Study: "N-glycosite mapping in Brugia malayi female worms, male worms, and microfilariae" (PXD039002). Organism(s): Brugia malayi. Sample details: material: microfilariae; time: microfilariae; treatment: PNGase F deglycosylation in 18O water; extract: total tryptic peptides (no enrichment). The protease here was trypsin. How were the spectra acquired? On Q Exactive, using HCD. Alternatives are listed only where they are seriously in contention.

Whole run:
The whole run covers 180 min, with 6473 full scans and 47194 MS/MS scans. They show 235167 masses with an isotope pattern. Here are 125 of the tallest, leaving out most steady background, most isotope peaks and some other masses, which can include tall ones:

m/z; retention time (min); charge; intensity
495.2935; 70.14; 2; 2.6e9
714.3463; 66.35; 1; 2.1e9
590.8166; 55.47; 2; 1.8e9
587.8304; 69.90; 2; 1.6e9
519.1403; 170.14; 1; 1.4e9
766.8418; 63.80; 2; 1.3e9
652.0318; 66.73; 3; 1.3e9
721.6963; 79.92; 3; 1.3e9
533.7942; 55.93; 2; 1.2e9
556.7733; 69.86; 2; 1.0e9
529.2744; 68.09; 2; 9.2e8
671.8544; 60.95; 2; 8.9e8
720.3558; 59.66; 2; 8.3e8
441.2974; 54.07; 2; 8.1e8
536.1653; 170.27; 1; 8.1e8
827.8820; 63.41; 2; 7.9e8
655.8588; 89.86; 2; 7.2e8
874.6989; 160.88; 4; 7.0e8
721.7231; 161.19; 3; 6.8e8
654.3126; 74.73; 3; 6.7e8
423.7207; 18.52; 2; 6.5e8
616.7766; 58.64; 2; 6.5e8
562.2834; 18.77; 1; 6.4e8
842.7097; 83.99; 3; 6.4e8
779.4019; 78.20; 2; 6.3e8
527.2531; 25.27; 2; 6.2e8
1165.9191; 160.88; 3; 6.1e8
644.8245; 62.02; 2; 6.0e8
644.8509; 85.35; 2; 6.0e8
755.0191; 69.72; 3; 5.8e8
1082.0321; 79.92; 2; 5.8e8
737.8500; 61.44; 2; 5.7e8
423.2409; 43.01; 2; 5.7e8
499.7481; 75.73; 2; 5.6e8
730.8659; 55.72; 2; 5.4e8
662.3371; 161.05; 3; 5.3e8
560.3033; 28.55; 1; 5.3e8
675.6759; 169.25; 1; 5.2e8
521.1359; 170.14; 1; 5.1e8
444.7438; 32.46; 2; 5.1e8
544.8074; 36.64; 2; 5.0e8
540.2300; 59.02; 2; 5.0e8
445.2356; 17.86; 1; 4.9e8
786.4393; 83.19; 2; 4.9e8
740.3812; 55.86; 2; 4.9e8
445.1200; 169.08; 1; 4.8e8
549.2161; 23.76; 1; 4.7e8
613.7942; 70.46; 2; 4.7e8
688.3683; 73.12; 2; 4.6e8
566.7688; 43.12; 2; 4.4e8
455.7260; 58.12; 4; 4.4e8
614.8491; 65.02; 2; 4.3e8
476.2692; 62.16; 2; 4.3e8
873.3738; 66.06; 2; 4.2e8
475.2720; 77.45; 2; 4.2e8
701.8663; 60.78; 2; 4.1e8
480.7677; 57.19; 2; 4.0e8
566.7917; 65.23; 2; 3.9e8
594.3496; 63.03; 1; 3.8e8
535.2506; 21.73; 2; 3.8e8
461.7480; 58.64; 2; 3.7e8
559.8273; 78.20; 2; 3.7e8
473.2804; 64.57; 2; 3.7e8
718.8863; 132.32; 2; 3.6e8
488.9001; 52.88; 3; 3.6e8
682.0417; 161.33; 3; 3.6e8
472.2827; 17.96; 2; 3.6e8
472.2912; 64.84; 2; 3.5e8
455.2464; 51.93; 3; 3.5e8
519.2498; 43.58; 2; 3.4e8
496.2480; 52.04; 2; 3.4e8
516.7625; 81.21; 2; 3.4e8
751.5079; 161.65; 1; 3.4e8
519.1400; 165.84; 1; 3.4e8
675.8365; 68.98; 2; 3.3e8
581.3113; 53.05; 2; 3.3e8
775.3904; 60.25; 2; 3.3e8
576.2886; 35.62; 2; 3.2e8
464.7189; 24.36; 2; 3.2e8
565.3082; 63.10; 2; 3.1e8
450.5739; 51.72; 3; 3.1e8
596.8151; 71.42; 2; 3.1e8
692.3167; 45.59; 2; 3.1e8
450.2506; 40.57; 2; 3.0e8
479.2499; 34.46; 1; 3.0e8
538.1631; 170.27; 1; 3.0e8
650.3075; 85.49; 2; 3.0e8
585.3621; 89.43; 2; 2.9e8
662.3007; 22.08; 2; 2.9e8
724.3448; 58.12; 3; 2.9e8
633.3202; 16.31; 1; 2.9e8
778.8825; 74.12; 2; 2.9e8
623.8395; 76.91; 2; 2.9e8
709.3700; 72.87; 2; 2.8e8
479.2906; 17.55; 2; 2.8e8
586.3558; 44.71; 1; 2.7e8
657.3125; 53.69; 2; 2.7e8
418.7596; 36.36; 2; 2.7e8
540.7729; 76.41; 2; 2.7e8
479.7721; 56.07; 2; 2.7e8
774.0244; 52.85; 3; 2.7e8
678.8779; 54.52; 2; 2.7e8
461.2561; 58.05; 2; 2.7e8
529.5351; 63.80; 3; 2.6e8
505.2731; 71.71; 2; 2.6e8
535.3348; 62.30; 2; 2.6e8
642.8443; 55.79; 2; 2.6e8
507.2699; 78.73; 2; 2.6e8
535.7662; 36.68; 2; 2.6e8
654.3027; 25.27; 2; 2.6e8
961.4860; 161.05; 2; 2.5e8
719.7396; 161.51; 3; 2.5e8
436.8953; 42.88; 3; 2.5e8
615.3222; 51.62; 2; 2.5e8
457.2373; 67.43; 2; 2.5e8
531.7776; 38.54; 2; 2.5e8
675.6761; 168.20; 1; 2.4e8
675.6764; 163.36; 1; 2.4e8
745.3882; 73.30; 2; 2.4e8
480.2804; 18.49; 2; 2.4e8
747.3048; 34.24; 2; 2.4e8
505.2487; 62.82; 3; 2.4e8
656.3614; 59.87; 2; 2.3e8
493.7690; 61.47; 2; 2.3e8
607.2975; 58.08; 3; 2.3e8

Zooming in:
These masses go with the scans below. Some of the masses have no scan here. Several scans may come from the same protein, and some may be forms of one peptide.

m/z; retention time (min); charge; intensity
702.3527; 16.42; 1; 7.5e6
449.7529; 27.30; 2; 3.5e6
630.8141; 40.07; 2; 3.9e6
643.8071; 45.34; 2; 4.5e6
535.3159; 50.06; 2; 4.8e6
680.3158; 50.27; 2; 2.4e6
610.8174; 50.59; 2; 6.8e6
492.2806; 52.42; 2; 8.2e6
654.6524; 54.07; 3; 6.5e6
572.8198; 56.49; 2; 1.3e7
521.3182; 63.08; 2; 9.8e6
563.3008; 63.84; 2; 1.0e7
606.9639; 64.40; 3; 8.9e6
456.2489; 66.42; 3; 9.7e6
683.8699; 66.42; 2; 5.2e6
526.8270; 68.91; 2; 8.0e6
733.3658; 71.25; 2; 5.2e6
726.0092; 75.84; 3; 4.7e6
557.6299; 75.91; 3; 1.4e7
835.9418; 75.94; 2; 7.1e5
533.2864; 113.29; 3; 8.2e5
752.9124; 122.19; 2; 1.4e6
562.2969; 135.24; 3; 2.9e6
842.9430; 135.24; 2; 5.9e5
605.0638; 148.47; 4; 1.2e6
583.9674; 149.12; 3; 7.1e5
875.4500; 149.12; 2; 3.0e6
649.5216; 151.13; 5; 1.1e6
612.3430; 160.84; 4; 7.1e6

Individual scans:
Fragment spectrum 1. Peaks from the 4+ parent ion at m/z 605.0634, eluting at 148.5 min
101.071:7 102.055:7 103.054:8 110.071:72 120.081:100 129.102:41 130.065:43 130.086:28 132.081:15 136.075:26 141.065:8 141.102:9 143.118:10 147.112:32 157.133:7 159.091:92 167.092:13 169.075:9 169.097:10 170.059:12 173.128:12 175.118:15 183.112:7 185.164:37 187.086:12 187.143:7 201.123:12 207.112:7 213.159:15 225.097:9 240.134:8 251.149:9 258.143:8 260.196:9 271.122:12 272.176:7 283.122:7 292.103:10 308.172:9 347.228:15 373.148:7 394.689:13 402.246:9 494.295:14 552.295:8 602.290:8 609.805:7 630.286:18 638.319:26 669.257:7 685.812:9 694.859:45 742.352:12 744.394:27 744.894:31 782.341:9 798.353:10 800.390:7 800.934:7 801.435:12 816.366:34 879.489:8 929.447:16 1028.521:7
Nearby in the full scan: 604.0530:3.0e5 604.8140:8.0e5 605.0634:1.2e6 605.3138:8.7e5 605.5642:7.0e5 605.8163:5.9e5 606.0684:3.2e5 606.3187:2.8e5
Peptide candidates:
- KEEGWWLVIGDHSSNALFSIK isolated at M+1 (0.99)
Annotation:
- y(1), 147.112
- y(2), 260.196
- y(3), 347.228
- y(4), 494.295
- y(8), 879.489
- y(10)^2+, 552.295
- y(11)^2+, 609.805
- y(12)^2+, 638.319
- y(13)^2+, 694.859
- y(14)^2+, 744.394
- y(15)^2+, 800.934
- b(2), 258.143
- b(5), 630.286
- b(6), 816.366
- b(7), 929.447
- b(8), 1028.521
- y(1)-H2O, 129.102
- y(1)-NH3, 130.086
- b(2)-H2O, 240.134
- b(6)-H2O, 798.353
- a(5), 602.290
- SI-CO internal, 173.128
- SI-H2O internal, 183.112
- LV-CO internal, 185.164
- SI internal, 201.123
- LV internal, 213.159
- HS internal, 225.097
- EGW internal, 373.148
- imm. E, 102.055
- imm. H, 110.071
- imm. F, 120.081
- imm. W, 159.091
- y(14)^2+ iso1, 744.894
- y(15)^2+ iso1, 801.435

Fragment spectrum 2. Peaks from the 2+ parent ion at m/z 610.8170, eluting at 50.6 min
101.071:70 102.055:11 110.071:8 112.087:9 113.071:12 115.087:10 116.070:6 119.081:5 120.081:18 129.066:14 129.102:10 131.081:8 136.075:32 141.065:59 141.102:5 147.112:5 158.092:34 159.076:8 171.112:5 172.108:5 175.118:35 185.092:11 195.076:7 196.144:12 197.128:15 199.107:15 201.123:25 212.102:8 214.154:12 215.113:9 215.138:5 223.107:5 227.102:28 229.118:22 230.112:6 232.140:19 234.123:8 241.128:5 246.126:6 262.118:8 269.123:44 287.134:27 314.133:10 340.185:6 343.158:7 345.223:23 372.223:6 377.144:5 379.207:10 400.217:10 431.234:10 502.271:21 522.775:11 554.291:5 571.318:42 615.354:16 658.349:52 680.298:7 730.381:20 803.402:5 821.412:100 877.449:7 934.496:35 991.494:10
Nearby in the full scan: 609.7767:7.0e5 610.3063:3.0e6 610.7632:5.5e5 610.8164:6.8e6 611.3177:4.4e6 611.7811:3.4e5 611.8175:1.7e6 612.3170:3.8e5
Peptide candidates:
- GTQIYSPEIGR (0.99)
Annotation:
- y(1), 175.118
- y(2), 232.140
- y(3), 345.223
- y(5), 571.318
- y(6), 658.349
- y(7), 821.412
- y(8), 934.496
- b(2), 159.076
- b(3), 287.134
- b(4), 400.217
- y(1)-NH3, 158.092
- y(2)-NH3, 215.113
- y(5)-NH3, 554.291
- y(7)-H2O, 803.402
- y(9)-H2O^2+, 522.775
- b(2)-H2O, 141.065
- b(3)-H2O, 269.123
- a(2), 131.081
- a(4), 372.223
- IG internal, 171.112
- SP internal, 185.092
- PE-CO internal, 199.107
- TQ-H2O internal, 212.102
- PE internal, 227.102
- TQ internal, 230.112
- SPE internal, 314.133
- PEI internal, 340.185
- imm. Q, 101.071
- imm. E, 102.055
- imm. R-NH3, 112.087
- imm. Y, 136.075

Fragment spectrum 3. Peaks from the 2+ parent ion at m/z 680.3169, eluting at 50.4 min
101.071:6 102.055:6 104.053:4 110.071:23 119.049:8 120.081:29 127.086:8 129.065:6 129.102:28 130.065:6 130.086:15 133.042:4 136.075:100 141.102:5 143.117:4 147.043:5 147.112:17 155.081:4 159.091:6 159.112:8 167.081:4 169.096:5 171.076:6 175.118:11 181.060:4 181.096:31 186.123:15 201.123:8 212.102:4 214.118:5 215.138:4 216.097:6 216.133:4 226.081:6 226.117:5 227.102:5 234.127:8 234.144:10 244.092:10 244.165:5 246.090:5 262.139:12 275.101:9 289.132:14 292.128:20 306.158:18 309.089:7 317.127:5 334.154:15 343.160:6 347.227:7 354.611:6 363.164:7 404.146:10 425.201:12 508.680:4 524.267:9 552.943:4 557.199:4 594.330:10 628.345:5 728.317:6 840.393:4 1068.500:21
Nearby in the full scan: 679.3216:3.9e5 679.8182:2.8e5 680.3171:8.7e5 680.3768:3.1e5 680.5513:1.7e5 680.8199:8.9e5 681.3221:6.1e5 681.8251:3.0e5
Peptide candidates:
- YQAMNEVVYDK (0.99)
Annotation:
- y(1), 147.112
- y(2), 262.139
- y(3), 425.201
- y(4), 524.267
- y(9), 1068.500
- b(2), 292.128
- b(3), 363.164
- y(1)-H2O, 129.102
- y(1)-NH3, 130.086
- b(2)-NH3, 275.101
- AMN internal, 317.127
- NEV internal, 343.160
- imm. Q, 101.071
- imm. E, 102.055
- imm. M, 104.053
- imm. Y, 136.075

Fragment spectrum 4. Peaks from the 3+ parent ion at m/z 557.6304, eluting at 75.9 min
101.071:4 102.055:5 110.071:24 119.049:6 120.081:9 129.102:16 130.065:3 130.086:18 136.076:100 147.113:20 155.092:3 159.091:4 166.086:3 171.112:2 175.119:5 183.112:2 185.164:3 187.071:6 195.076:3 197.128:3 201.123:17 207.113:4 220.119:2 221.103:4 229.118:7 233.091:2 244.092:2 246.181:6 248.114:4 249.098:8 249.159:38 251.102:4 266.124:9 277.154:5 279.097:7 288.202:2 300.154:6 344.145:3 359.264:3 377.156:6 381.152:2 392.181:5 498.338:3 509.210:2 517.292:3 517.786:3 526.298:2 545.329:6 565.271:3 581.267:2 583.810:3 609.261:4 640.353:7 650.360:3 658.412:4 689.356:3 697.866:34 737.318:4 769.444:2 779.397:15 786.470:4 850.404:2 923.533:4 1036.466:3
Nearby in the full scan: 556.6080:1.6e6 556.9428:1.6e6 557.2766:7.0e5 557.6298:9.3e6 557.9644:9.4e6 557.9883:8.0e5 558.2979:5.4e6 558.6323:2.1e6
Peptide candidates:
- LYDLDQHQLGELVK (0.99)
Annotation:
- y(1), 147.113
- y(2), 246.181
- y(3), 359.264
- y(5), 545.329
- y(6), 658.412
- y(7), 786.470
- y(8), 923.533
- y(9)^2+, 526.298
- y(10)^2+, 583.810
- y(11)^2+, 640.353
- y(12)^2+, 697.866
- y(13)^2+, 779.397
- b(2), 277.154
- b(3), 392.181
- y(1)-H2O, 129.102
- y(1)-NH3, 130.086
- y(7)-NH3, 769.444
- y(9)-H2O^2+, 517.292
- y(9)-NH3^2+, 517.786
- y(12)-NH3^2+, 689.356
- a(2), 249.159
- LG internal, 171.112
- GE internal, 187.071
- DL-CO internal, 201.123
- DL internal, 229.118
- DQ internal, 244.092
- YD-CO internal, 251.102
- QH internal, 266.124
- YD internal, 279.097
- LGE internal, 300.154
- DLD internal, 344.145
- DQH internal, 381.152
- DQHQ internal, 509.210
- imm. Q, 101.071
- imm. E, 102.055
- imm. H, 110.071
- imm. Y, 136.076

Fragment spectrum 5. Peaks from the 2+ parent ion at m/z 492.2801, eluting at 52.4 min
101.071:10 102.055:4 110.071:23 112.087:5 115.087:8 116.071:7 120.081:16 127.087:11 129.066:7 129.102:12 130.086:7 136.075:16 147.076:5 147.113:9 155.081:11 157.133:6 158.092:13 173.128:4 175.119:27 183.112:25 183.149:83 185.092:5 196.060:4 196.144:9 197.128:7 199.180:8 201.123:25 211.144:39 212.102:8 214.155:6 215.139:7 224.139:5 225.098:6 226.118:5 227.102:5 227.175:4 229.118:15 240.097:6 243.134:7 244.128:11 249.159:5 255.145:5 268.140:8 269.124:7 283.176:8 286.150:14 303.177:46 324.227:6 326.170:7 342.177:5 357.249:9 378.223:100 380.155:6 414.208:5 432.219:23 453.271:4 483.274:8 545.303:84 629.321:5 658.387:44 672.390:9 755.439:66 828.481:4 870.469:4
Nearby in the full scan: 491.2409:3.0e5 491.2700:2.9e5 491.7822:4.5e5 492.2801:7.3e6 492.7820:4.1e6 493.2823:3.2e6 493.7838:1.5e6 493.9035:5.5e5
Peptide candidates:
- LDPLLEQR (0.99)
Annotation:
- y(1), 175.119
- y(2), 303.177
- y(3), 432.219
- y(4), 545.303
- y(5), 658.387
- y(6), 755.439
- y(6)^2+, 378.223
- y(7), 870.469
- b(2), 229.118
- b(3), 326.170
- y(1)-NH3, 158.092
- y(2)-NH3, 286.150
- y(3)-H2O, 414.208
- a(2), 201.123
- prec-H2O^2+, 483.274
- PL-CO internal, 183.149
- LL-CO internal, 199.180
- PL internal, 211.144
- LE-CO internal, 215.139
- LL internal, 227.175
- LE internal, 243.134
- PLL internal, 324.227
- PLLE internal, 453.271
- imm. Q, 101.071
- imm. E, 102.055
- imm. R-NH3, 112.087
Further peaks fit a co-eluting peptide: GPGVLSDPIK [z=2] - y(1) 147.113, b(2) 155.081, b(3) 212.102, y(3) 357.249, y(6) 672.390, y(8) 828.481

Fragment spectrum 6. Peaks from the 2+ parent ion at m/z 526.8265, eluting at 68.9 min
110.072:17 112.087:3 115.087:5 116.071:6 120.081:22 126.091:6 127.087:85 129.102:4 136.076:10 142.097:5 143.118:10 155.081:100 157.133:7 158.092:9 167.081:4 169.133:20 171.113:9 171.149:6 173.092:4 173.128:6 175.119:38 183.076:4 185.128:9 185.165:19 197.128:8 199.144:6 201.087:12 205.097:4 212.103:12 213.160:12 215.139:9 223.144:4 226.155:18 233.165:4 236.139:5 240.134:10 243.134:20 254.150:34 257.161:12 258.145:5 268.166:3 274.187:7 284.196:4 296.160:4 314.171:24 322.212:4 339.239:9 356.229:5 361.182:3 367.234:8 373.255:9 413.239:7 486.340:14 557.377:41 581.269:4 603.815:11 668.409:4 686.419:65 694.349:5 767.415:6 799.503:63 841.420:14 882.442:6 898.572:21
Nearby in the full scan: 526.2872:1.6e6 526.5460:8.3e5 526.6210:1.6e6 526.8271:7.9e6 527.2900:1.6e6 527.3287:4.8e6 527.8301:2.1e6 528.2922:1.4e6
Peptide candidates:
- GPVLEAIVVR (0.99)
Annotation:
- y(1), 175.119
- y(2), 274.187
- y(3), 373.255
- y(4), 486.340
- y(5), 557.377
- y(6), 686.419
- y(7), 799.503
- y(8), 898.572
- b(2), 155.081
- b(3), 254.150
- b(4), 367.234
- y(1)-NH3, 158.092
- y(2)-NH3, 257.161
- y(3)-NH3, 356.229
- y(6)-H2O, 668.409
- b(3)-H2O, 236.139
- a(2), 127.087
- a(3), 226.155
- a(4), 339.239
- AI-CO internal, 157.133
- PV-CO internal, 169.133
- VV-CO internal, 171.149
- EA-CO internal, 173.092
- EA-H2O internal, 183.076
- AI internal, 185.128
- VL-CO internal, 185.165
- PV internal, 197.128
- VV internal, 199.144
- EA internal, 201.087
- VL internal, 213.160
- LE-CO internal, 215.139
- LE internal, 243.134
- AIV internal, 284.196
- LEA-H2O internal, 296.160
- LEA internal, 314.171
- VLEA internal, 413.239
- imm. R-NH3, 112.087
Further peaks fit a co-eluting peptide: VASIPNLDGIHVGER [z=3] - b(2) 171.113, b(3) 258.145, y(3) 361.182, y(7) 767.415, y(8) 882.442

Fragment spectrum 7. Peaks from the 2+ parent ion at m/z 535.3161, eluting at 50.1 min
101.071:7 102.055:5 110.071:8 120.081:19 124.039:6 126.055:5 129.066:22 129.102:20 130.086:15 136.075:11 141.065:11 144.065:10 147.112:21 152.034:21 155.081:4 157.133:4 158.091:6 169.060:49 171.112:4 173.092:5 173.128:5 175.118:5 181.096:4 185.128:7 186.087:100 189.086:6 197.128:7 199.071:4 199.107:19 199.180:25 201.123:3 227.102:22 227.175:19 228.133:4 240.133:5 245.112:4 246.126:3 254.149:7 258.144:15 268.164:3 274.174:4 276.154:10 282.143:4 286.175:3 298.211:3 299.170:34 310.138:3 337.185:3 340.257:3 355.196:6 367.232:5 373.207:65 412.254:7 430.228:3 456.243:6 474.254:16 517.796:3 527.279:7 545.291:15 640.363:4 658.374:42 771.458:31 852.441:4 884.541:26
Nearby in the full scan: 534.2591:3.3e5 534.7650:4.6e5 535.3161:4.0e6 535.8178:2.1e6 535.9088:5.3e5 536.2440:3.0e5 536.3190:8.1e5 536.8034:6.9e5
Peptide candidates:
- GQLIIATPEK (0.99)
Annotation:
- y(1), 147.112
- y(2), 276.154
- y(3), 373.207
- y(4), 474.254
- y(5), 545.291
- y(6), 658.374
- y(7), 771.458
- y(8), 884.541
- b(2), 186.087
- b(3), 299.170
- b(4), 412.254
- y(1)-H2O, 129.102
- y(1)-NH3, 130.086
- y(2)-H2O, 258.144
- y(3)-H2O, 355.196
- y(4)-H2O, 456.243
- y(5)-H2O, 527.279
- y(6)-H2O, 640.363
- b(2)-NH3, 169.060
- b(3)-NH3, 282.143
- a(2), 158.091
- AT-H2O internal, 155.081
- IA-CO internal, 157.133
- TP-CO internal, 171.112
- AT internal, 173.092
- TP-H2O internal, 181.096
- IA internal, 185.128
- TP internal, 199.107
- LI-CO internal, 199.180
- PE internal, 227.102
- LI internal, 227.175
- IAT-H2O internal, 268.164
- IAT internal, 286.175
- IIA internal, 298.211
- LII internal, 340.257
- imm. Q, 101.071
- imm. E, 102.055

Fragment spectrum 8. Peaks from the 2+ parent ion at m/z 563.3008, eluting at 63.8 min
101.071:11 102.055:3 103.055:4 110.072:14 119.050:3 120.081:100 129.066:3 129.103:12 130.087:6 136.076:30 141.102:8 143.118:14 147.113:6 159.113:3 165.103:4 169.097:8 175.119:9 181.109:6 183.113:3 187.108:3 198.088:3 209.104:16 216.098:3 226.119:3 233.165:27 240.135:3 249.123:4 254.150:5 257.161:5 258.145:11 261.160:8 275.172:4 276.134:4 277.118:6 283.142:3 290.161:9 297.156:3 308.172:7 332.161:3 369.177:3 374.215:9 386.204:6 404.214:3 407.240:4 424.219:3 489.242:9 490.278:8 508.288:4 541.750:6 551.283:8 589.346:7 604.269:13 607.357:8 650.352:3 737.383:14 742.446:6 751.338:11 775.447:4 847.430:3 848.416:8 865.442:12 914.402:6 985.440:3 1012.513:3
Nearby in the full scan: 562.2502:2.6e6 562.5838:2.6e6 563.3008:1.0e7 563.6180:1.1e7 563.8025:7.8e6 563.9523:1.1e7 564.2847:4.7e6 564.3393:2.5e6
Peptide candidates:
- LFQSVFEQK (0.99)
Annotation:
- y(1), 147.113
- y(2), 275.172
- y(3), 404.214
- y(4), 551.283
- y(5), 650.352
- y(6), 737.383
- y(7), 865.442
- y(8), 1012.513
- b(2), 261.160
- y(1)-H2O, 129.103
- y(1)-NH3, 130.087
- y(2)-H2O, 257.161
- y(2)-NH3, 258.145
- y(3)-H2O, 386.204
- y(7)-H2O, 847.430
- y(7)-NH3, 848.416
- y(7)-H2O^2+, 424.219
- a(2), 233.165
- SV-CO internal, 159.113
- SV-H2O internal, 169.097
- SV internal, 187.108
- QS-H2O internal, 198.088
- QS internal, 216.098
- FE-CO internal, 249.123
- FQ internal, 276.134
- FE internal, 277.118
- imm. Q, 101.071
- imm. E, 102.055
- imm. F, 120.081

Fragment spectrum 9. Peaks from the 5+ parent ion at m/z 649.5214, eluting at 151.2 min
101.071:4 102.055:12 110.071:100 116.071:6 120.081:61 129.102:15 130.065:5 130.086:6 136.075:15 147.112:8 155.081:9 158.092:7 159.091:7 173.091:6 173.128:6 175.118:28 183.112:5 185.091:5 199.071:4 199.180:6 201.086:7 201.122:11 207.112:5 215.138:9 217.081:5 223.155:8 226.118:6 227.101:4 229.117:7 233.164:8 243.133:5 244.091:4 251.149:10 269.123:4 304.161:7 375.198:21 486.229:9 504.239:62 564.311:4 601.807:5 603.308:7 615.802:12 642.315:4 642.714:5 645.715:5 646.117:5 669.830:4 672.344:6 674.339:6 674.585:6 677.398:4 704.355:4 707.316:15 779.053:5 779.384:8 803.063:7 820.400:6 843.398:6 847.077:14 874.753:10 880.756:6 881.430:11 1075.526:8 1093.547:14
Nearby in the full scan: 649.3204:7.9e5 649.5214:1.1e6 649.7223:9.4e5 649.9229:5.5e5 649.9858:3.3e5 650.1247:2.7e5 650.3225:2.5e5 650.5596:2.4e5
Peptide candidates:
- EMLSRPELHHILAELHETESADTVEAER isolated at M+1 (0.90)
Annotation:
- y(1), 175.118
- y(2), 304.161
- y(3), 375.198
- y(4), 504.239
- y(5), 603.308
- y(6), 704.355
- y(19)^2+, 1075.526
- b(7), 843.398
- b(9), 1093.547
- b(10)^2+, 615.802
- b(11)^2+, 672.344
- b(22)^3+, 847.077
- b(23)^3+, 880.756
- y(1)-NH3, 158.092
- y(4)-H2O, 486.229
- a(1), 102.055
- prec-H2O^5+, 645.715
- AE-CO internal, 173.091
- LS-CO internal, 173.128
- LS-H2O internal, 183.112
- ES-H2O internal, 199.071
- AE internal, 201.086
- LS internal, 201.122
- EL-CO internal, 215.138
- ES internal, 217.081
- LH-CO internal, 223.155
- PE internal, 227.101
- VE internal, 229.117
- EL internal, 243.133
- LH internal, 251.149
- imm. H, 110.071

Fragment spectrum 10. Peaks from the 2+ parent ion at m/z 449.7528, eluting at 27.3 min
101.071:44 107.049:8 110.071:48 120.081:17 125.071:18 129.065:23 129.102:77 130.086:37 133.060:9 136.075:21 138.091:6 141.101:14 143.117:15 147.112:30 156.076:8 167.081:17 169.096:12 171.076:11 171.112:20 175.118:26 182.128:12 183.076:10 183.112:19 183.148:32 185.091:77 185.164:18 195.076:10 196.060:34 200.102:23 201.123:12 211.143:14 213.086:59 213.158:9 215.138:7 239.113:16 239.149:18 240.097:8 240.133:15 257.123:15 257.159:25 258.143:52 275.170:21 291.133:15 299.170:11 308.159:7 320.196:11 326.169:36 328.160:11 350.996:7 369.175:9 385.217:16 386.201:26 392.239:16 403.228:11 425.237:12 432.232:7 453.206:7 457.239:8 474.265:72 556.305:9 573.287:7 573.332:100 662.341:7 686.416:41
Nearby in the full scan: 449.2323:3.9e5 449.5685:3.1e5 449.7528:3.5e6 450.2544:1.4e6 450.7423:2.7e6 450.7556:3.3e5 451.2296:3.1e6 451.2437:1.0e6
Peptide candidates:
- DPIVAQQK (0.99)
Annotation:
- y(1), 147.112
- y(2), 275.170
- y(3), 403.228
- y(4), 474.265
- y(5), 573.332
- y(6), 686.416
- y(7)^2+, 392.239
- b(2), 213.086
- b(3), 326.169
- b(4), 425.237
- y(1)-H2O, 129.102
- y(1)-NH3, 130.086
- y(2)-H2O, 257.159
- y(2)-NH3, 258.143
- y(3)-H2O, 385.217
- y(3)-NH3, 386.201
- y(4)-NH3, 457.239
- y(5)-NH3, 556.305
- b(2)-H2O, 195.076
- b(3)-H2O, 308.159
- a(2), 185.091
- VA-CO internal, 143.117
- VA internal, 171.112
- PI-CO internal, 183.148
- IV-CO internal, 185.164
- AQ internal, 200.102
- PI internal, 211.143
- IV internal, 213.158
- QQ internal, 257.123
- VAQ internal, 299.170
- AQQ internal, 328.160
- imm. Q, 101.071

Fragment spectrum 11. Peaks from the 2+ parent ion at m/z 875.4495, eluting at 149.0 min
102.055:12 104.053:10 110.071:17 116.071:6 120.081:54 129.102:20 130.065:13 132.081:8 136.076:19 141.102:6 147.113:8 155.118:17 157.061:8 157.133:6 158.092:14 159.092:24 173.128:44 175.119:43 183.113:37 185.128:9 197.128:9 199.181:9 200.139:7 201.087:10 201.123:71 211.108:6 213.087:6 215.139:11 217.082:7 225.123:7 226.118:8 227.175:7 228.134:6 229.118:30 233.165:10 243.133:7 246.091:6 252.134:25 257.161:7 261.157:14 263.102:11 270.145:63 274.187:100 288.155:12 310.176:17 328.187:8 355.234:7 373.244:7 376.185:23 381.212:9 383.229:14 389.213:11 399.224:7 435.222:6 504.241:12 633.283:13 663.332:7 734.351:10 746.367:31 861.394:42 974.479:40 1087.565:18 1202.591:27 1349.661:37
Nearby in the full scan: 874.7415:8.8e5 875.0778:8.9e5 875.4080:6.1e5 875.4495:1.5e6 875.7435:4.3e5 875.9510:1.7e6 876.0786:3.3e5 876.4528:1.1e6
Peptide candidates:
- ISSIFDLLDLEDDVR (0.99)
Annotation:
- y(1), 175.119
- y(2), 274.187
- y(3), 389.213
- y(4), 504.241
- y(5), 633.283
- y(6), 746.367
- y(7), 861.394
- y(8), 974.479
- y(9), 1087.565
- y(10), 1202.591
- y(11), 1349.661
- b(2), 201.123
- b(3), 288.155
- b(6), 663.332
- y(1)-NH3, 158.092
- y(2)-NH3, 257.161
- b(2)-H2O, 183.113
- b(3)-H2O, 270.145
- b(4)-H2O, 383.229
- a(2), 173.128
- LL-CO internal, 199.181
- LE-CO internal, 215.139
- LE-H2O internal, 225.123
- LL internal, 227.175
- DL internal, 229.118
- LE internal, 243.133
- FD internal, 263.102
- IFD internal, 376.185
- SSIF internal, 435.222
- imm. E, 102.055
- imm. F, 120.081

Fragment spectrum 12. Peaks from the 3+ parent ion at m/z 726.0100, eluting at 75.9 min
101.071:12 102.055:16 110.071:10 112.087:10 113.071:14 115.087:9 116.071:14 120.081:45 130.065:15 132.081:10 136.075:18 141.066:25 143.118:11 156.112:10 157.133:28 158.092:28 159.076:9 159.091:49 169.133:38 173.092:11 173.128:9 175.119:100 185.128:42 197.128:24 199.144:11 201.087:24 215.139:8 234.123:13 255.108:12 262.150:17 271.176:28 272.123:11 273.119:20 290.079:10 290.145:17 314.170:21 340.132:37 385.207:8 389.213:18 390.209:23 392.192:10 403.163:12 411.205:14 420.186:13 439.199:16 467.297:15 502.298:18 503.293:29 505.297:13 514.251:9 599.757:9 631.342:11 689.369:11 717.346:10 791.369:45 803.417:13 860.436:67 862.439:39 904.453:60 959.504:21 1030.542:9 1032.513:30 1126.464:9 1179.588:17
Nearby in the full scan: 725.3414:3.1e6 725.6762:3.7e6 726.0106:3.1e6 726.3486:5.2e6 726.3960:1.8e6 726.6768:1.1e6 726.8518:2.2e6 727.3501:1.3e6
Peptide candidates:
- IAEAEGGNDEGTAVGNWLQSR isolated at M+2 (0.99)
Annotation:
- y(1), 175.119
- y(2), 262.150
- y(3), 390.209
- y(4), 503.293
- y(5), 689.369
- y(6), 803.417
- y(7), 860.436
- y(8), 959.504
- y(9), 1030.542
- b(2), 185.128
- b(3), 314.170
- b(4), 385.207
- b(5), 514.251
- y(1)-NH3, 158.092
- b(12)-H2O, 1126.464
- a(2), 157.133
- AEA internal, 272.123
- imm. Q, 101.071
- imm. E, 102.055
- imm. R-NH3, 112.087
- imm. W, 159.091

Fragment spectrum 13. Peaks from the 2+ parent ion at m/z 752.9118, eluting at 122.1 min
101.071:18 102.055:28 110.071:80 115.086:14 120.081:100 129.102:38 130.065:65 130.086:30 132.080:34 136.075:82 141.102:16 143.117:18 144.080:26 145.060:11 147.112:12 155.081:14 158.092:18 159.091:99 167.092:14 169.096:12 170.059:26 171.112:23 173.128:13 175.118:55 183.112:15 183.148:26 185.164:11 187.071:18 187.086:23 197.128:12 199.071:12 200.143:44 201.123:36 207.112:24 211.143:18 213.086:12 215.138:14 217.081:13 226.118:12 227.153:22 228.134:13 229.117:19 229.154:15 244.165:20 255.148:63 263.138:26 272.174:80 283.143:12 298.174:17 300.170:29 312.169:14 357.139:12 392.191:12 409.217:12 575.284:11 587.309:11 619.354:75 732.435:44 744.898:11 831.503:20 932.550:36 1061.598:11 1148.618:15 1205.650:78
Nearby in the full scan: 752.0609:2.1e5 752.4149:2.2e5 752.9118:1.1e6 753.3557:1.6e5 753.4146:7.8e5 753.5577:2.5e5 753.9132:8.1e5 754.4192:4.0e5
Peptide candidates:
- WLGSETVLPISFR (0.99)
Annotation:
- y(1), 175.118
- y(3), 409.217
- y(5), 619.354
- y(6), 732.435
- y(7), 831.503
- y(8), 932.550
- y(9), 1061.598
- y(10), 1148.618
- y(11), 1205.650
- b(2), 300.170
- y(1)-NH3, 158.092
- y(3)-NH3, 392.191
- a(2), 272.174
- PIS internal, 298.174
- imm. E, 102.055
- imm. F, 120.081
- imm. W, 159.091

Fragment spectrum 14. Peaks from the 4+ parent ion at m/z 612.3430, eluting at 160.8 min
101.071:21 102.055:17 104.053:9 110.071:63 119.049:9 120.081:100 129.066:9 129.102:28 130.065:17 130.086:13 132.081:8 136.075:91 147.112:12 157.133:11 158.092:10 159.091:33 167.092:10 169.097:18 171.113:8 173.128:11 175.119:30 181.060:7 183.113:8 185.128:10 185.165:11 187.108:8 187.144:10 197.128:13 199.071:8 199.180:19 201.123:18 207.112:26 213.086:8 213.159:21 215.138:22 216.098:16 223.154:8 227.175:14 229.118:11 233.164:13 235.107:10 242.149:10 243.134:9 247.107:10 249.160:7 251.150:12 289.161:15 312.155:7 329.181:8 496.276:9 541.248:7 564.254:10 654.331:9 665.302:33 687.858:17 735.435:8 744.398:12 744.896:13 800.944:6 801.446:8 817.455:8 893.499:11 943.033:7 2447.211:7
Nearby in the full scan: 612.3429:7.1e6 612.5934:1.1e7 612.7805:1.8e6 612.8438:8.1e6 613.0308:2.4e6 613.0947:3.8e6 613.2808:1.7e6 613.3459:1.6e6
Peptide candidates:
- AYSQLVALLIIDEIHLLHDNR (0.90)
Annotation:
- y(1), 175.119
- y(2), 289.161
- y(4), 541.248
- y(5), 654.331
- y(11)^2+, 687.858
- y(12)^2+, 744.398
- y(13)^2+, 800.944
- b(2), 235.107
- y(1)-NH3, 158.092
- a(2), 207.112
- SQL internal, 329.181
- imm. Q, 101.071
- imm. E, 102.055
- imm. H, 110.071
- imm. Y, 136.075
- y(12)^2+ iso1, 744.896
- y(13)^2+ iso1, 801.446

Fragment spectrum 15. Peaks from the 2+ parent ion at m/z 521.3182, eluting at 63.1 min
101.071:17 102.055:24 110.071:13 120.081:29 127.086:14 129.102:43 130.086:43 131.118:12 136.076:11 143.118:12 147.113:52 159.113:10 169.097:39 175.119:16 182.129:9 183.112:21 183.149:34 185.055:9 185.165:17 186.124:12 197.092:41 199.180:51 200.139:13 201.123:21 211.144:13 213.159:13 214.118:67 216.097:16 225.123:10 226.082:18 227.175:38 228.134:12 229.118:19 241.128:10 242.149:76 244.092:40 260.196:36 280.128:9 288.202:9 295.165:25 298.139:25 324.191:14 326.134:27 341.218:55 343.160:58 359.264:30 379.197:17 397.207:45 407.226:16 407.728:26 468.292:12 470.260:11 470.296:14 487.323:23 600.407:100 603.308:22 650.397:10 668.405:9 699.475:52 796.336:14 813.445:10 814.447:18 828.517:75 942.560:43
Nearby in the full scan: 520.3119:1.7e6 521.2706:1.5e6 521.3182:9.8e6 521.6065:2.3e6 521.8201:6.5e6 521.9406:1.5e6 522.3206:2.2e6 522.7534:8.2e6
Peptide candidates:
- VNEVLQVLK (0.99)
Annotation:
- y(1), 147.113
- y(2), 260.196
- y(3), 359.264
- y(4), 487.323
- y(5), 600.407
- y(6), 699.475
- y(7), 828.517
- y(8), 942.560
- b(2), 214.118
- b(3), 343.160
- y(1)-H2O, 129.102
- y(1)-NH3, 130.086
- y(4)-NH3, 470.296
- b(2)-NH3, 197.092
- b(3)-NH3, 326.134
- a(2), 186.124
- VLQ internal, 341.218
- EVLQ internal, 470.260
- imm. Q, 101.071
- imm. E, 102.055

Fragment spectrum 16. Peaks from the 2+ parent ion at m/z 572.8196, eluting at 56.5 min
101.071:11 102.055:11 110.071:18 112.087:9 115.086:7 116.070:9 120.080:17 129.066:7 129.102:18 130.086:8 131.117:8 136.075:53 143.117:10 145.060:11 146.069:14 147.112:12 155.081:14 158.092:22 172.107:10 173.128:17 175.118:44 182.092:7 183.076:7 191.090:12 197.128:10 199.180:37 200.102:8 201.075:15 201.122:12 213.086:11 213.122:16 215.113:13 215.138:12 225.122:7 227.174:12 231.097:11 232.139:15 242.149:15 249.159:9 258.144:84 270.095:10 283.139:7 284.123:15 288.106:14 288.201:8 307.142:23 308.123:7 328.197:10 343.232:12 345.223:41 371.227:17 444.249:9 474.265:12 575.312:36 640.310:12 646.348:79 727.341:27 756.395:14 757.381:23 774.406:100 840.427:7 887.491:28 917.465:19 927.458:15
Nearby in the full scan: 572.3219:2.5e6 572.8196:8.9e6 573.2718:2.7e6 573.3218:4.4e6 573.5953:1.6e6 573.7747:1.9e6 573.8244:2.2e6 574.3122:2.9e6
Peptide candidates:
- SGLIQATELGR (0.99)
Annotation:
- y(1), 175.118
- y(2), 232.139
- y(3), 345.223
- y(4), 474.265
- y(5), 575.312
- y(6), 646.348
- y(7), 774.406
- y(8), 887.491
- y(8)^2+, 444.249
- b(2), 145.060
- b(3), 258.144
- b(4), 371.227
- y(1)-NH3, 158.092
- y(2)-NH3, 215.113
- y(3)-NH3, 328.197
- y(7)-H2O, 756.395
- y(7)-NH3, 757.381
- a(4), 343.232
- QA-CO internal, 172.107
- LI-CO internal, 199.180
- QA internal, 200.102
- TE-H2O internal, 213.086
- LI internal, 227.174
- TE internal, 231.097
- IQ internal, 242.149
- imm. Q, 101.071
- imm. E, 102.055
- imm. R-NH3, 112.087

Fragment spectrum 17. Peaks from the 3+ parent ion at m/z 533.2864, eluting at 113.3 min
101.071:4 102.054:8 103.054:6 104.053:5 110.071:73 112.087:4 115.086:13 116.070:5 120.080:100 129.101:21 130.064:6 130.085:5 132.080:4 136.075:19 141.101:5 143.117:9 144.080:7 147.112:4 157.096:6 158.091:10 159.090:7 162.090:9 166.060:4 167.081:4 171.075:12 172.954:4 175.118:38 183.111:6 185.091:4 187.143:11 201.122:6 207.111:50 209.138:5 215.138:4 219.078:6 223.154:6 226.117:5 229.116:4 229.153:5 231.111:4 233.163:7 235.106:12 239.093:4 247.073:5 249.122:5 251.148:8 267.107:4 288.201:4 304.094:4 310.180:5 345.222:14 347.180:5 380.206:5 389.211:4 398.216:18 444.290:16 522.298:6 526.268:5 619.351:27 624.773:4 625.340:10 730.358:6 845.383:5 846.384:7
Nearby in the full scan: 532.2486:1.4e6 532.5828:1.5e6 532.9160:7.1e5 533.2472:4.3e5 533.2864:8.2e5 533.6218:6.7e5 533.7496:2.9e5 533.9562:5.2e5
Peptide candidates:
- FLHINPQEPSFIR (0.98)
Annotation:
- y(1), 175.118
- y(2), 288.201
- y(4), 522.298
- y(5), 619.351
- y(5)^2+, 310.180
- b(3), 398.216
- b(5), 625.340
- y(1)-NH3, 158.091
- b(3)-H2O, 380.206
- a(2), 233.163
- PS-CO internal, 157.096
- PS-H2O internal, 167.081
- PS internal, 185.091
- LH-CO internal, 223.154
- PQ internal, 226.117
- LH internal, 251.148
- imm. Q, 101.071
- imm. E, 102.054
- imm. H, 110.071
- imm. R-NH3, 112.087
- imm. F, 120.080
Further peaks fit a co-eluting peptide: SFIDMGVDGFHVDR [z=3] - b(2) 235.106, y(3) 389.211, y(4) 526.268, y(6) 730.358, y(7) 845.383

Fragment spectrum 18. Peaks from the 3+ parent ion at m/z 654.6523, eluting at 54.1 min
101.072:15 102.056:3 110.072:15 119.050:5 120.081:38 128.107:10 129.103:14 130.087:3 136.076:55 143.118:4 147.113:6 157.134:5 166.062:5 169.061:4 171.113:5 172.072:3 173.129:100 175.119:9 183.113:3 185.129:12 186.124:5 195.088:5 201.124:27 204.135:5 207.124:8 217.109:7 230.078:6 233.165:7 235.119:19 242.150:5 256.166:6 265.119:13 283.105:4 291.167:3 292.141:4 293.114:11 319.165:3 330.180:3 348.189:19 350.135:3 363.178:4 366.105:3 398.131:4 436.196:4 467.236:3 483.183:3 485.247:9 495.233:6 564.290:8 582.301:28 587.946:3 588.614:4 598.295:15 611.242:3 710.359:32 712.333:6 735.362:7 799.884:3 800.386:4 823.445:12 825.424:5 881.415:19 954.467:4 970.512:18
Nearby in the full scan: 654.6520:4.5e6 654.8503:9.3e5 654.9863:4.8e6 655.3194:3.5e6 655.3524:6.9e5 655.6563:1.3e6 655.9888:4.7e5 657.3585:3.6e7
Peptide candidates:
- TVYEGNDNVFIGAPHGSGK (0.99)
Annotation:
- y(1), 147.113
- y(2), 204.135
- y(3), 291.167
- y(4), 348.189
- y(5), 485.247
- y(6), 582.301
- y(8), 710.359
- y(9), 823.445
- y(10), 970.512
- y(15)^2+, 735.362
- y(16)^2+, 799.884
- y(17)^2+, 881.415
- y(17)^3+, 587.946
- b(2), 201.124
- y(1)-H2O, 129.103
- y(1)-NH3, 130.087
- y(2)-H2O, 186.124
- y(4)-H2O, 330.180
- y(5)-H2O, 467.236
- y(6)-H2O, 564.290
- b(2)-H2O, 183.113
- a(2), 173.129
- IG-CO internal, 143.118
- IG internal, 171.113
- GN internal, 172.072
- HG internal, 195.088
- PH-CO internal, 207.124
- ND internal, 230.078
- PH internal, 235.119
- IGA internal, 242.150
- YE-CO internal, 265.119
- PHG internal, 292.141
- YE internal, 293.114
- YEG internal, 350.135
- GAPH internal, 363.178
- PHGSG internal, 436.196
- imm. E, 102.056
- imm. H, 110.072
- imm. F, 120.081
- imm. Y, 136.076
- y(16)^2+ iso1, 800.386

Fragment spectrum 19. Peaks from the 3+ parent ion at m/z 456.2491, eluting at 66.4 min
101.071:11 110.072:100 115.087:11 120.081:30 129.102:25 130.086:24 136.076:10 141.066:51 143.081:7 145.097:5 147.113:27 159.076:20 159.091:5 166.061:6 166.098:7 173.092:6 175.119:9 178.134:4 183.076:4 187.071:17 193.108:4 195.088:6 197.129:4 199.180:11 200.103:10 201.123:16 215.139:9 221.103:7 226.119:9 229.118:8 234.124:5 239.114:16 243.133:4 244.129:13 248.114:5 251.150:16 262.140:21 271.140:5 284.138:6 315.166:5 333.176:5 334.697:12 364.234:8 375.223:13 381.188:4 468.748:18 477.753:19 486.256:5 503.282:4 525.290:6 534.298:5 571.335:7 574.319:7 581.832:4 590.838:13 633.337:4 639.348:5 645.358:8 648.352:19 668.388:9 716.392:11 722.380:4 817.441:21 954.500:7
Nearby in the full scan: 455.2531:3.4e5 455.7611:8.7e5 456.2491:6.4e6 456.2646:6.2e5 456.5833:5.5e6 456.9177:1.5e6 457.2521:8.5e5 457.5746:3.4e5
Peptide candidates:
- ADLIHTAAAQLDK (0.99)
Annotation:
- y(1), 147.113
- y(2), 262.140
- y(3), 375.223
- y(4), 503.282
- y(5), 574.319
- y(6), 645.358
- y(7), 716.392
- y(8), 817.441
- y(9), 954.500
- y(9)^2+, 477.753
- y(10)^2+, 534.298
- y(11)^2+, 590.838
- y(12)^2+, 648.352
- b(2), 187.071
- b(7), 722.380
- y(1)-H2O, 129.102
- y(1)-NH3, 130.086
- y(2)-H2O, 244.129
- y(4)-NH3, 486.256
- y(9)-H2O^2+, 468.748
- y(10)-H2O^2+, 525.290
- y(11)-H2O^2+, 581.832
- y(12)-H2O^2+, 639.348
- b(6)-H2O, 633.337
- a(2), 159.076
- AA-CO internal, 115.087
- AA internal, 143.081
- TA-CO internal, 145.097
- TA internal, 173.092
- AQ internal, 200.103
- DL-CO internal, 201.123
- HT-H2O internal, 221.103
- DL internal, 229.118
- HT internal, 239.114
- IH internal, 251.150
- AAQ internal, 271.140
- TAAA internal, 315.166
- LIH internal, 364.234
- HTAA internal, 381.188
- imm. Q, 101.071
- imm. H, 110.072

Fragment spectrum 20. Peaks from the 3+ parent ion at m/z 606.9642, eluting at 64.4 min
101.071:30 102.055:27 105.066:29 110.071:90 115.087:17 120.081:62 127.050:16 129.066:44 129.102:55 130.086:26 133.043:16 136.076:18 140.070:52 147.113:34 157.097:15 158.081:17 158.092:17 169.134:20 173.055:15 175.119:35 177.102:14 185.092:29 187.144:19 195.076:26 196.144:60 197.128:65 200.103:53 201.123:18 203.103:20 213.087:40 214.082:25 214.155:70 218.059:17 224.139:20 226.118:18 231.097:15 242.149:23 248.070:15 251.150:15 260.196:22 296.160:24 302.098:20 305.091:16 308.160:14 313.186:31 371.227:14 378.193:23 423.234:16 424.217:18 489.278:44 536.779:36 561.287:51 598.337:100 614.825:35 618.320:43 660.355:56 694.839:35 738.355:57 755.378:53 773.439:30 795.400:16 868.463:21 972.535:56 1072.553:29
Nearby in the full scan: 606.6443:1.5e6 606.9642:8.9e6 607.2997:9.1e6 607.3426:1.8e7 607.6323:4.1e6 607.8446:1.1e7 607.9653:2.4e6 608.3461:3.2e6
Peptide candidates:
- ETLSC(cam)GVGFLHEGTGVR (0.99)
Annotation:
- y(1), 175.119
- y(5), 489.278
- y(6), 618.320
- y(7), 755.378
- y(7)^2+, 378.193
- y(8), 868.463
- y(10), 1072.553
- y(10)^2+, 536.779
- y(12)^2+, 614.825
- y(13)^2+, 694.839
- y(14)^2+, 738.355
- b(2), 231.097
- y(1)-NH3, 158.092
- b(2)-H2O, 213.087
- a(1), 102.055
- a(2), 203.103
- SC(cam)G internal, 305.091
- imm. H, 110.071
- imm. F, 120.081
- imm. C(cam), 133.043
Further peaks fit a co-eluting peptide: QIAQIVGDELK [z=2] - y(1) 147.113, b(2) 242.149, y(2) 260.196, b(3) 313.186, y(5) 561.287, y(6) 660.355, y(7) 773.439, y(9) 972.535

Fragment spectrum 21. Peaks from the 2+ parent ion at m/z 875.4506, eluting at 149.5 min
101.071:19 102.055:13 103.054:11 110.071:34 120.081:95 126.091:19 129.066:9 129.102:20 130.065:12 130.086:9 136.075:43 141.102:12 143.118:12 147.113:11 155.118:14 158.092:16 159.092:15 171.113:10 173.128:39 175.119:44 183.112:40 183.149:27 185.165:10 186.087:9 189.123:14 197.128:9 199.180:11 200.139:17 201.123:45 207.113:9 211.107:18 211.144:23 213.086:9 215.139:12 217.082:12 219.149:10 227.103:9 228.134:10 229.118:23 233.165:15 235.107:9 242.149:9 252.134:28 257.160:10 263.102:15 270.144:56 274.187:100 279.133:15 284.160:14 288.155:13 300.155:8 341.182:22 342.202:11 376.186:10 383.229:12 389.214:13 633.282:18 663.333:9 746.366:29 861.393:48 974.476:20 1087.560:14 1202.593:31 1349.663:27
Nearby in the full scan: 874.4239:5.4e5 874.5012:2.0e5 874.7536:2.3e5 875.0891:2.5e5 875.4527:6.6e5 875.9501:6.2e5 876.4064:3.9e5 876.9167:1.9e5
The same precursor as scan 11. Recurring here: that scan's y(3), y(5), y(6), y(7), y(8), y(9), y(10) and y(11).
Peptide candidates:
- ISSIFDLLDLEDDVR (0.99)
Annotation:
- y(1), 175.119
- y(2), 274.187
- y(3), 389.214
- y(5), 633.282
- y(6), 746.366
- y(7), 861.393
- y(8), 974.476
- y(9), 1087.560
- y(10), 1202.593
- y(11), 1349.663
- b(2), 201.123
- b(3), 288.155
- b(6), 663.333
- y(1)-NH3, 158.092
- y(2)-NH3, 257.160
- b(2)-H2O, 183.112
- b(3)-H2O, 270.144
- b(4)-H2O, 383.229
- a(2), 173.128
- DL internal, 229.118
- FD-CO internal, 235.107
- FD internal, 263.102
- DLL internal, 342.202
- IFD internal, 376.186
- imm. E, 102.055
- imm. F, 120.081

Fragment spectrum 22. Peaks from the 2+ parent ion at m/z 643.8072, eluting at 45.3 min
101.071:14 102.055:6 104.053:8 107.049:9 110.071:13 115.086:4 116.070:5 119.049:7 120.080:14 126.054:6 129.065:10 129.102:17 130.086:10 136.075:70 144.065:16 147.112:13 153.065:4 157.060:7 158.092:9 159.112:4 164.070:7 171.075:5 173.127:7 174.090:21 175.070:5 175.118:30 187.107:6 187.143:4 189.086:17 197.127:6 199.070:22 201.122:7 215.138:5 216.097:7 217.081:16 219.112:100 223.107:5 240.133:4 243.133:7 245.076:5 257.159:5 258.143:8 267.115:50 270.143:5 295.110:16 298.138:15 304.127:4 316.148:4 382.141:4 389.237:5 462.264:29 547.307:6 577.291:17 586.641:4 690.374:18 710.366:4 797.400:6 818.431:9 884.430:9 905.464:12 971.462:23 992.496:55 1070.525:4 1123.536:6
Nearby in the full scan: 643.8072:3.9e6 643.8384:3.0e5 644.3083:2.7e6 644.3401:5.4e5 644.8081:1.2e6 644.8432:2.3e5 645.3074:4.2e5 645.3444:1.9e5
Peptide candidates:
- YMSSQLDSTVR (0.99)
Annotation:
- y(1), 175.118
- y(4), 462.264
- y(5), 577.291
- y(6), 690.374
- y(7), 818.431
- y(8), 905.464
- y(9), 992.496
- y(10), 1123.536
- b(2), 295.110
- b(3), 382.141
- y(1)-NH3, 158.092
- y(2)-NH3, 257.159
- a(2), 267.115
- LDS-H2O internal, 298.138
- LDS internal, 316.148
- imm. Q, 101.071
- imm. M, 104.053
- imm. Y, 136.075

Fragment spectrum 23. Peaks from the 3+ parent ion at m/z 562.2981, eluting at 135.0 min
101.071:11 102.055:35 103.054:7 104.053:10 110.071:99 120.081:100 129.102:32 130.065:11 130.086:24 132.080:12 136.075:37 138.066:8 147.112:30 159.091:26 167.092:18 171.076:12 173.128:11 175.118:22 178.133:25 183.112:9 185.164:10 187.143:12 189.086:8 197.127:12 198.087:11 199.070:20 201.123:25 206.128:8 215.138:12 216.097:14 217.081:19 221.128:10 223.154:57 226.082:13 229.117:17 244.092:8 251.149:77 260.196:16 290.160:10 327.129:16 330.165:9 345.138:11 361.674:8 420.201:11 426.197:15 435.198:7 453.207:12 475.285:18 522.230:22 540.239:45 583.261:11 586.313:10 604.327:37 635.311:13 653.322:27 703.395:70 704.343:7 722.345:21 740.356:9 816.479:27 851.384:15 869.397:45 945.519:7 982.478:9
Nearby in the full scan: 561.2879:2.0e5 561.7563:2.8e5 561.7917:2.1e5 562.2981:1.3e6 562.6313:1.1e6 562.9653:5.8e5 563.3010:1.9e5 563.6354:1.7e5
Peptide candidates:
- HLSDSLSELVENTLK (0.99)
Annotation:
- y(1), 147.112
- y(2), 260.196
- y(4), 475.285
- y(5), 604.327
- y(6), 703.395
- y(7), 816.479
- y(8), 945.519
- b(2), 251.149
- b(4), 453.207
- b(5), 540.239
- b(6), 653.322
- b(7), 740.356
- b(8), 869.397
- b(8)^2+, 435.198
- b(9), 982.478
- y(1)-H2O, 129.102
- y(1)-NH3, 130.086
- y(5)-H2O, 586.313
- b(5)-H2O, 522.230
- b(6)-H2O, 635.311
- b(7)-H2O, 722.345
- b(7)-H2O^2+, 361.674
- b(8)-H2O, 851.384
- b(8)-H2O^2+, 426.197
- b(13)-H2O^2+, 704.343
- a(2), 223.154
- LS-CO internal, 173.128
- LS-H2O internal, 183.112
- TL-CO internal, 187.143
- SE-CO internal, 189.086
- TL-H2O internal, 197.127
- NT-H2O internal, 198.087
- SE-H2O internal, 199.070
- LS internal, 201.123
- TL internal, 215.138
- NT internal, 216.097
- SE internal, 217.081
- EN-H2O internal, 226.082
- VE internal, 229.117
- EN internal, 244.092
- ENT-H2O internal, 327.129
- LSE internal, 330.165
- ENT internal, 345.138
- imm. E, 102.055
- imm. H, 110.071

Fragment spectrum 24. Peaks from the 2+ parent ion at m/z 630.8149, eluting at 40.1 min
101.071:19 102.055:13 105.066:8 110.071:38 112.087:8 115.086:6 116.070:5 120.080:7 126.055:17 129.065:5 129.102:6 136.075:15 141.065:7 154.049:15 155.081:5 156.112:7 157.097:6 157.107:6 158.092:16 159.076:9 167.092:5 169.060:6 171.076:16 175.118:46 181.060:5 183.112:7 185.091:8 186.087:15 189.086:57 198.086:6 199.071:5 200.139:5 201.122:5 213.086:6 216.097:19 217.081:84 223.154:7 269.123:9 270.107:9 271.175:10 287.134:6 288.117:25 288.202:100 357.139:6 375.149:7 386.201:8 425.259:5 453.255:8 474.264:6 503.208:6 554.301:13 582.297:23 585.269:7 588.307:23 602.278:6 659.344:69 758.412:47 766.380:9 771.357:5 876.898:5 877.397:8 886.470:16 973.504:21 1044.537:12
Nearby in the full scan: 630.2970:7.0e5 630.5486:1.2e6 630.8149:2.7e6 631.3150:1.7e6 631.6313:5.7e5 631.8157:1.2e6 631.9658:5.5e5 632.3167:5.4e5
Peptide candidates:
- SEASQVANADLR (0.99)
Annotation:
- y(1), 175.118
- y(2), 288.202
- y(4), 474.264
- y(5), 588.307
- y(6), 659.344
- y(7), 758.412
- y(8), 886.470
- y(9), 973.504
- y(10), 1044.537
- b(2), 217.081
- b(3), 288.117
- b(4), 375.149
- b(5), 503.208
- b(6), 602.278
- y(1)-H2O, 157.107
- y(1)-NH3, 158.092
- y(2)-NH3, 271.175
- y(3)-NH3, 386.201
- b(2)-H2O, 199.071
- b(3)-H2O, 270.107
- b(4)-H2O, 357.139
- a(2), 189.086
- AS-H2O internal, 141.065
- AS internal, 159.076
- AN internal, 186.087
- SQ-H2O internal, 198.086
- SQ internal, 216.097
- ASQ-H2O internal, 269.123
- ASQ internal, 287.134
- imm. Q, 101.071
- imm. E, 102.055
- imm. R-NH3, 112.087

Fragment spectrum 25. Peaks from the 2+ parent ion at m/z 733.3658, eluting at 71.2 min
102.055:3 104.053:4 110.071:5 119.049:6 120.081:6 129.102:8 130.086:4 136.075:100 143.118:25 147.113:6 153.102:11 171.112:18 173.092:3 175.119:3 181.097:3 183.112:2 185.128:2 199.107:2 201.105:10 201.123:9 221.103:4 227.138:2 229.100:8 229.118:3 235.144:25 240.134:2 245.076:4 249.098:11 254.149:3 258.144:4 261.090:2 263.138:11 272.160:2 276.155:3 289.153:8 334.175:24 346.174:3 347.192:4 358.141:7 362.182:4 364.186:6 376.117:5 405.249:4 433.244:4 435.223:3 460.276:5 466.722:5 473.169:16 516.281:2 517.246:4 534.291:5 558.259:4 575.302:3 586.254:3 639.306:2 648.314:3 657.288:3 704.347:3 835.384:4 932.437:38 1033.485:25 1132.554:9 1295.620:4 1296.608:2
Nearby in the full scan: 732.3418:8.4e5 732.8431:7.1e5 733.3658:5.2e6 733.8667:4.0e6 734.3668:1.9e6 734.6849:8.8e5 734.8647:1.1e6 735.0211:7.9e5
Peptide candidates:
- AVYVTPMEDLAEK (0.99)
Annotation:
- y(1), 147.113
- y(2), 276.155
- y(3), 347.192
- y(4), 460.276
- y(5), 575.302
- y(6), 704.347
- y(7), 835.384
- y(8), 932.437
- y(8)^2+, 466.722
- y(9), 1033.485
- y(9)^2+, 517.246
- y(10), 1132.554
- y(11), 1295.620
- y(11)^2+, 648.314
- b(2), 171.112
- b(3), 334.175
- b(4), 433.244
- b(5), 534.291
- y(1)-H2O, 129.102
- y(1)-NH3, 130.086
- y(2)-H2O, 258.144
- y(11)-H2O^2+, 639.306
- b(2)-H2O, 153.102
- b(5)-H2O, 516.281
- a(2), 143.118
- a(4), 405.249
- TP-H2O internal, 181.097
- VT-H2O internal, 183.112
- LA internal, 185.128
- TP internal, 199.107
- PM-CO internal, 201.105
- VT internal, 201.123
- PM internal, 229.100
- DL internal, 229.118
- VY-CO internal, 235.144
- ED internal, 245.076
- ME internal, 261.090
- VY internal, 263.138
- YVT-H2O internal, 346.174
- PME internal, 358.141
- YVT internal, 364.186
- MED internal, 376.117
- PMED internal, 473.169
- PMEDL internal, 586.254
- PMEDLA internal, 657.288
- imm. E, 102.055
- imm. M, 104.053
- imm. Y, 136.075

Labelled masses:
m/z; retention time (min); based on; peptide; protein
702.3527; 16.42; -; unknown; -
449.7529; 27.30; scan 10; DPIVAQQK; Bma-snrp-200
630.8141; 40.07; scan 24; SEASQVANADLR; Bma-snrp-200
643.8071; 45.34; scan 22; YMSSQLDSTVR; Bma-snrp-200
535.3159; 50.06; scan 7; GQLIIATPEK; Bma-snrp-200
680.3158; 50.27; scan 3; YQAMNEVVYDK; Bma-snrp-200
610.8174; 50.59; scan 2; GTQIYSPEIGR; Bma-snrp-200
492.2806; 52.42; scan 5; LDPLLEQR; Bma-snrp-200
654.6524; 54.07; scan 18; TVYEGNDNVFIGAPHGSGK; Bma-snrp-200
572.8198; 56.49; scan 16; SGLIQATELGR; Bma-snrp-200
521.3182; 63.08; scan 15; VNEVLQVLK; Bma-snrp-200
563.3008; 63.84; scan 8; LFQSVFEQK; Bma-snrp-200
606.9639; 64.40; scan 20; ETLSC(cam)GVGFLHEGTGVR; Bma-snrp-200
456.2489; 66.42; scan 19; ADLIHTAAAQLDK; Bma-snrp-200
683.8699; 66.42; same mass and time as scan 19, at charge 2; ADLIHTAAAQLDK; Bma-snrp-200
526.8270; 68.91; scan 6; GPVLEAIVVR; Bma-snrp-200
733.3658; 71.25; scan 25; AVYVTPMEDLAEK; Bma-snrp-200
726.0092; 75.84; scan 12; IAEAEGGNDEGTAVGNWLQSR isolated at M+2; Bma-snrp-200
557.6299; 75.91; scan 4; LYDLDQHQLGELVK; Bma-snrp-200
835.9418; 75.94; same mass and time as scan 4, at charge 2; LYDLDQHQLGELVK; Bma-snrp-200
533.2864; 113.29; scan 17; FLHINPQEPSFIR; Bma-snrp-200
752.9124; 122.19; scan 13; WLGSETVLPISFR; Bma-snrp-200
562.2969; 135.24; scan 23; HLSDSLSELVENTLK; Bma-snrp-200
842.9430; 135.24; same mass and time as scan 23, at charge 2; HLSDSLSELVENTLK; Bma-snrp-200
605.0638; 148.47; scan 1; KEEGWWLVIGDHSSNALFSIK isolated at M+1; Bma-snrp-200
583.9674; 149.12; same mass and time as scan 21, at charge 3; ISSIFDLLDLEDDVR; Bma-snrp-200
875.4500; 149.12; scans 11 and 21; ISSIFDLLDLEDDVR; Bma-snrp-200
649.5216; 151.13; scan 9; EMLSRPELHHILAELHETESADTVEAER isolated at M+1; Bma-snrp-200
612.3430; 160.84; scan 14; AYSQLVALLIIDEIHLLHDNR; Bma-snrp-200

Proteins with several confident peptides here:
- Scans 1, 2, 3, 4, 5, 6, 7, 8, 9, 10, 11, 12, 13, 14, 15, 16, 17, 18, 19, 20, 21, 22, 23, 24 and 25: 24 peptides of U5 small nuclear ribonucleoprotein 200 kDa helicase (Bma-snrp-200, A0A0H5S2Y0). These scans cover residues 285-301, 356-383, 395-415, 613-643, 709-719, 772-783, 838-848, 953-960, 962-974, 984-994, 1161-1174, 1283-1295, 1324-1332, 1347-1365, 1385-1397, 1431-1440, 1485-1495, 1601-1613, 1625-1641, 1794-1808, 1993-2007 and 2078-2098 of its 2158 residues.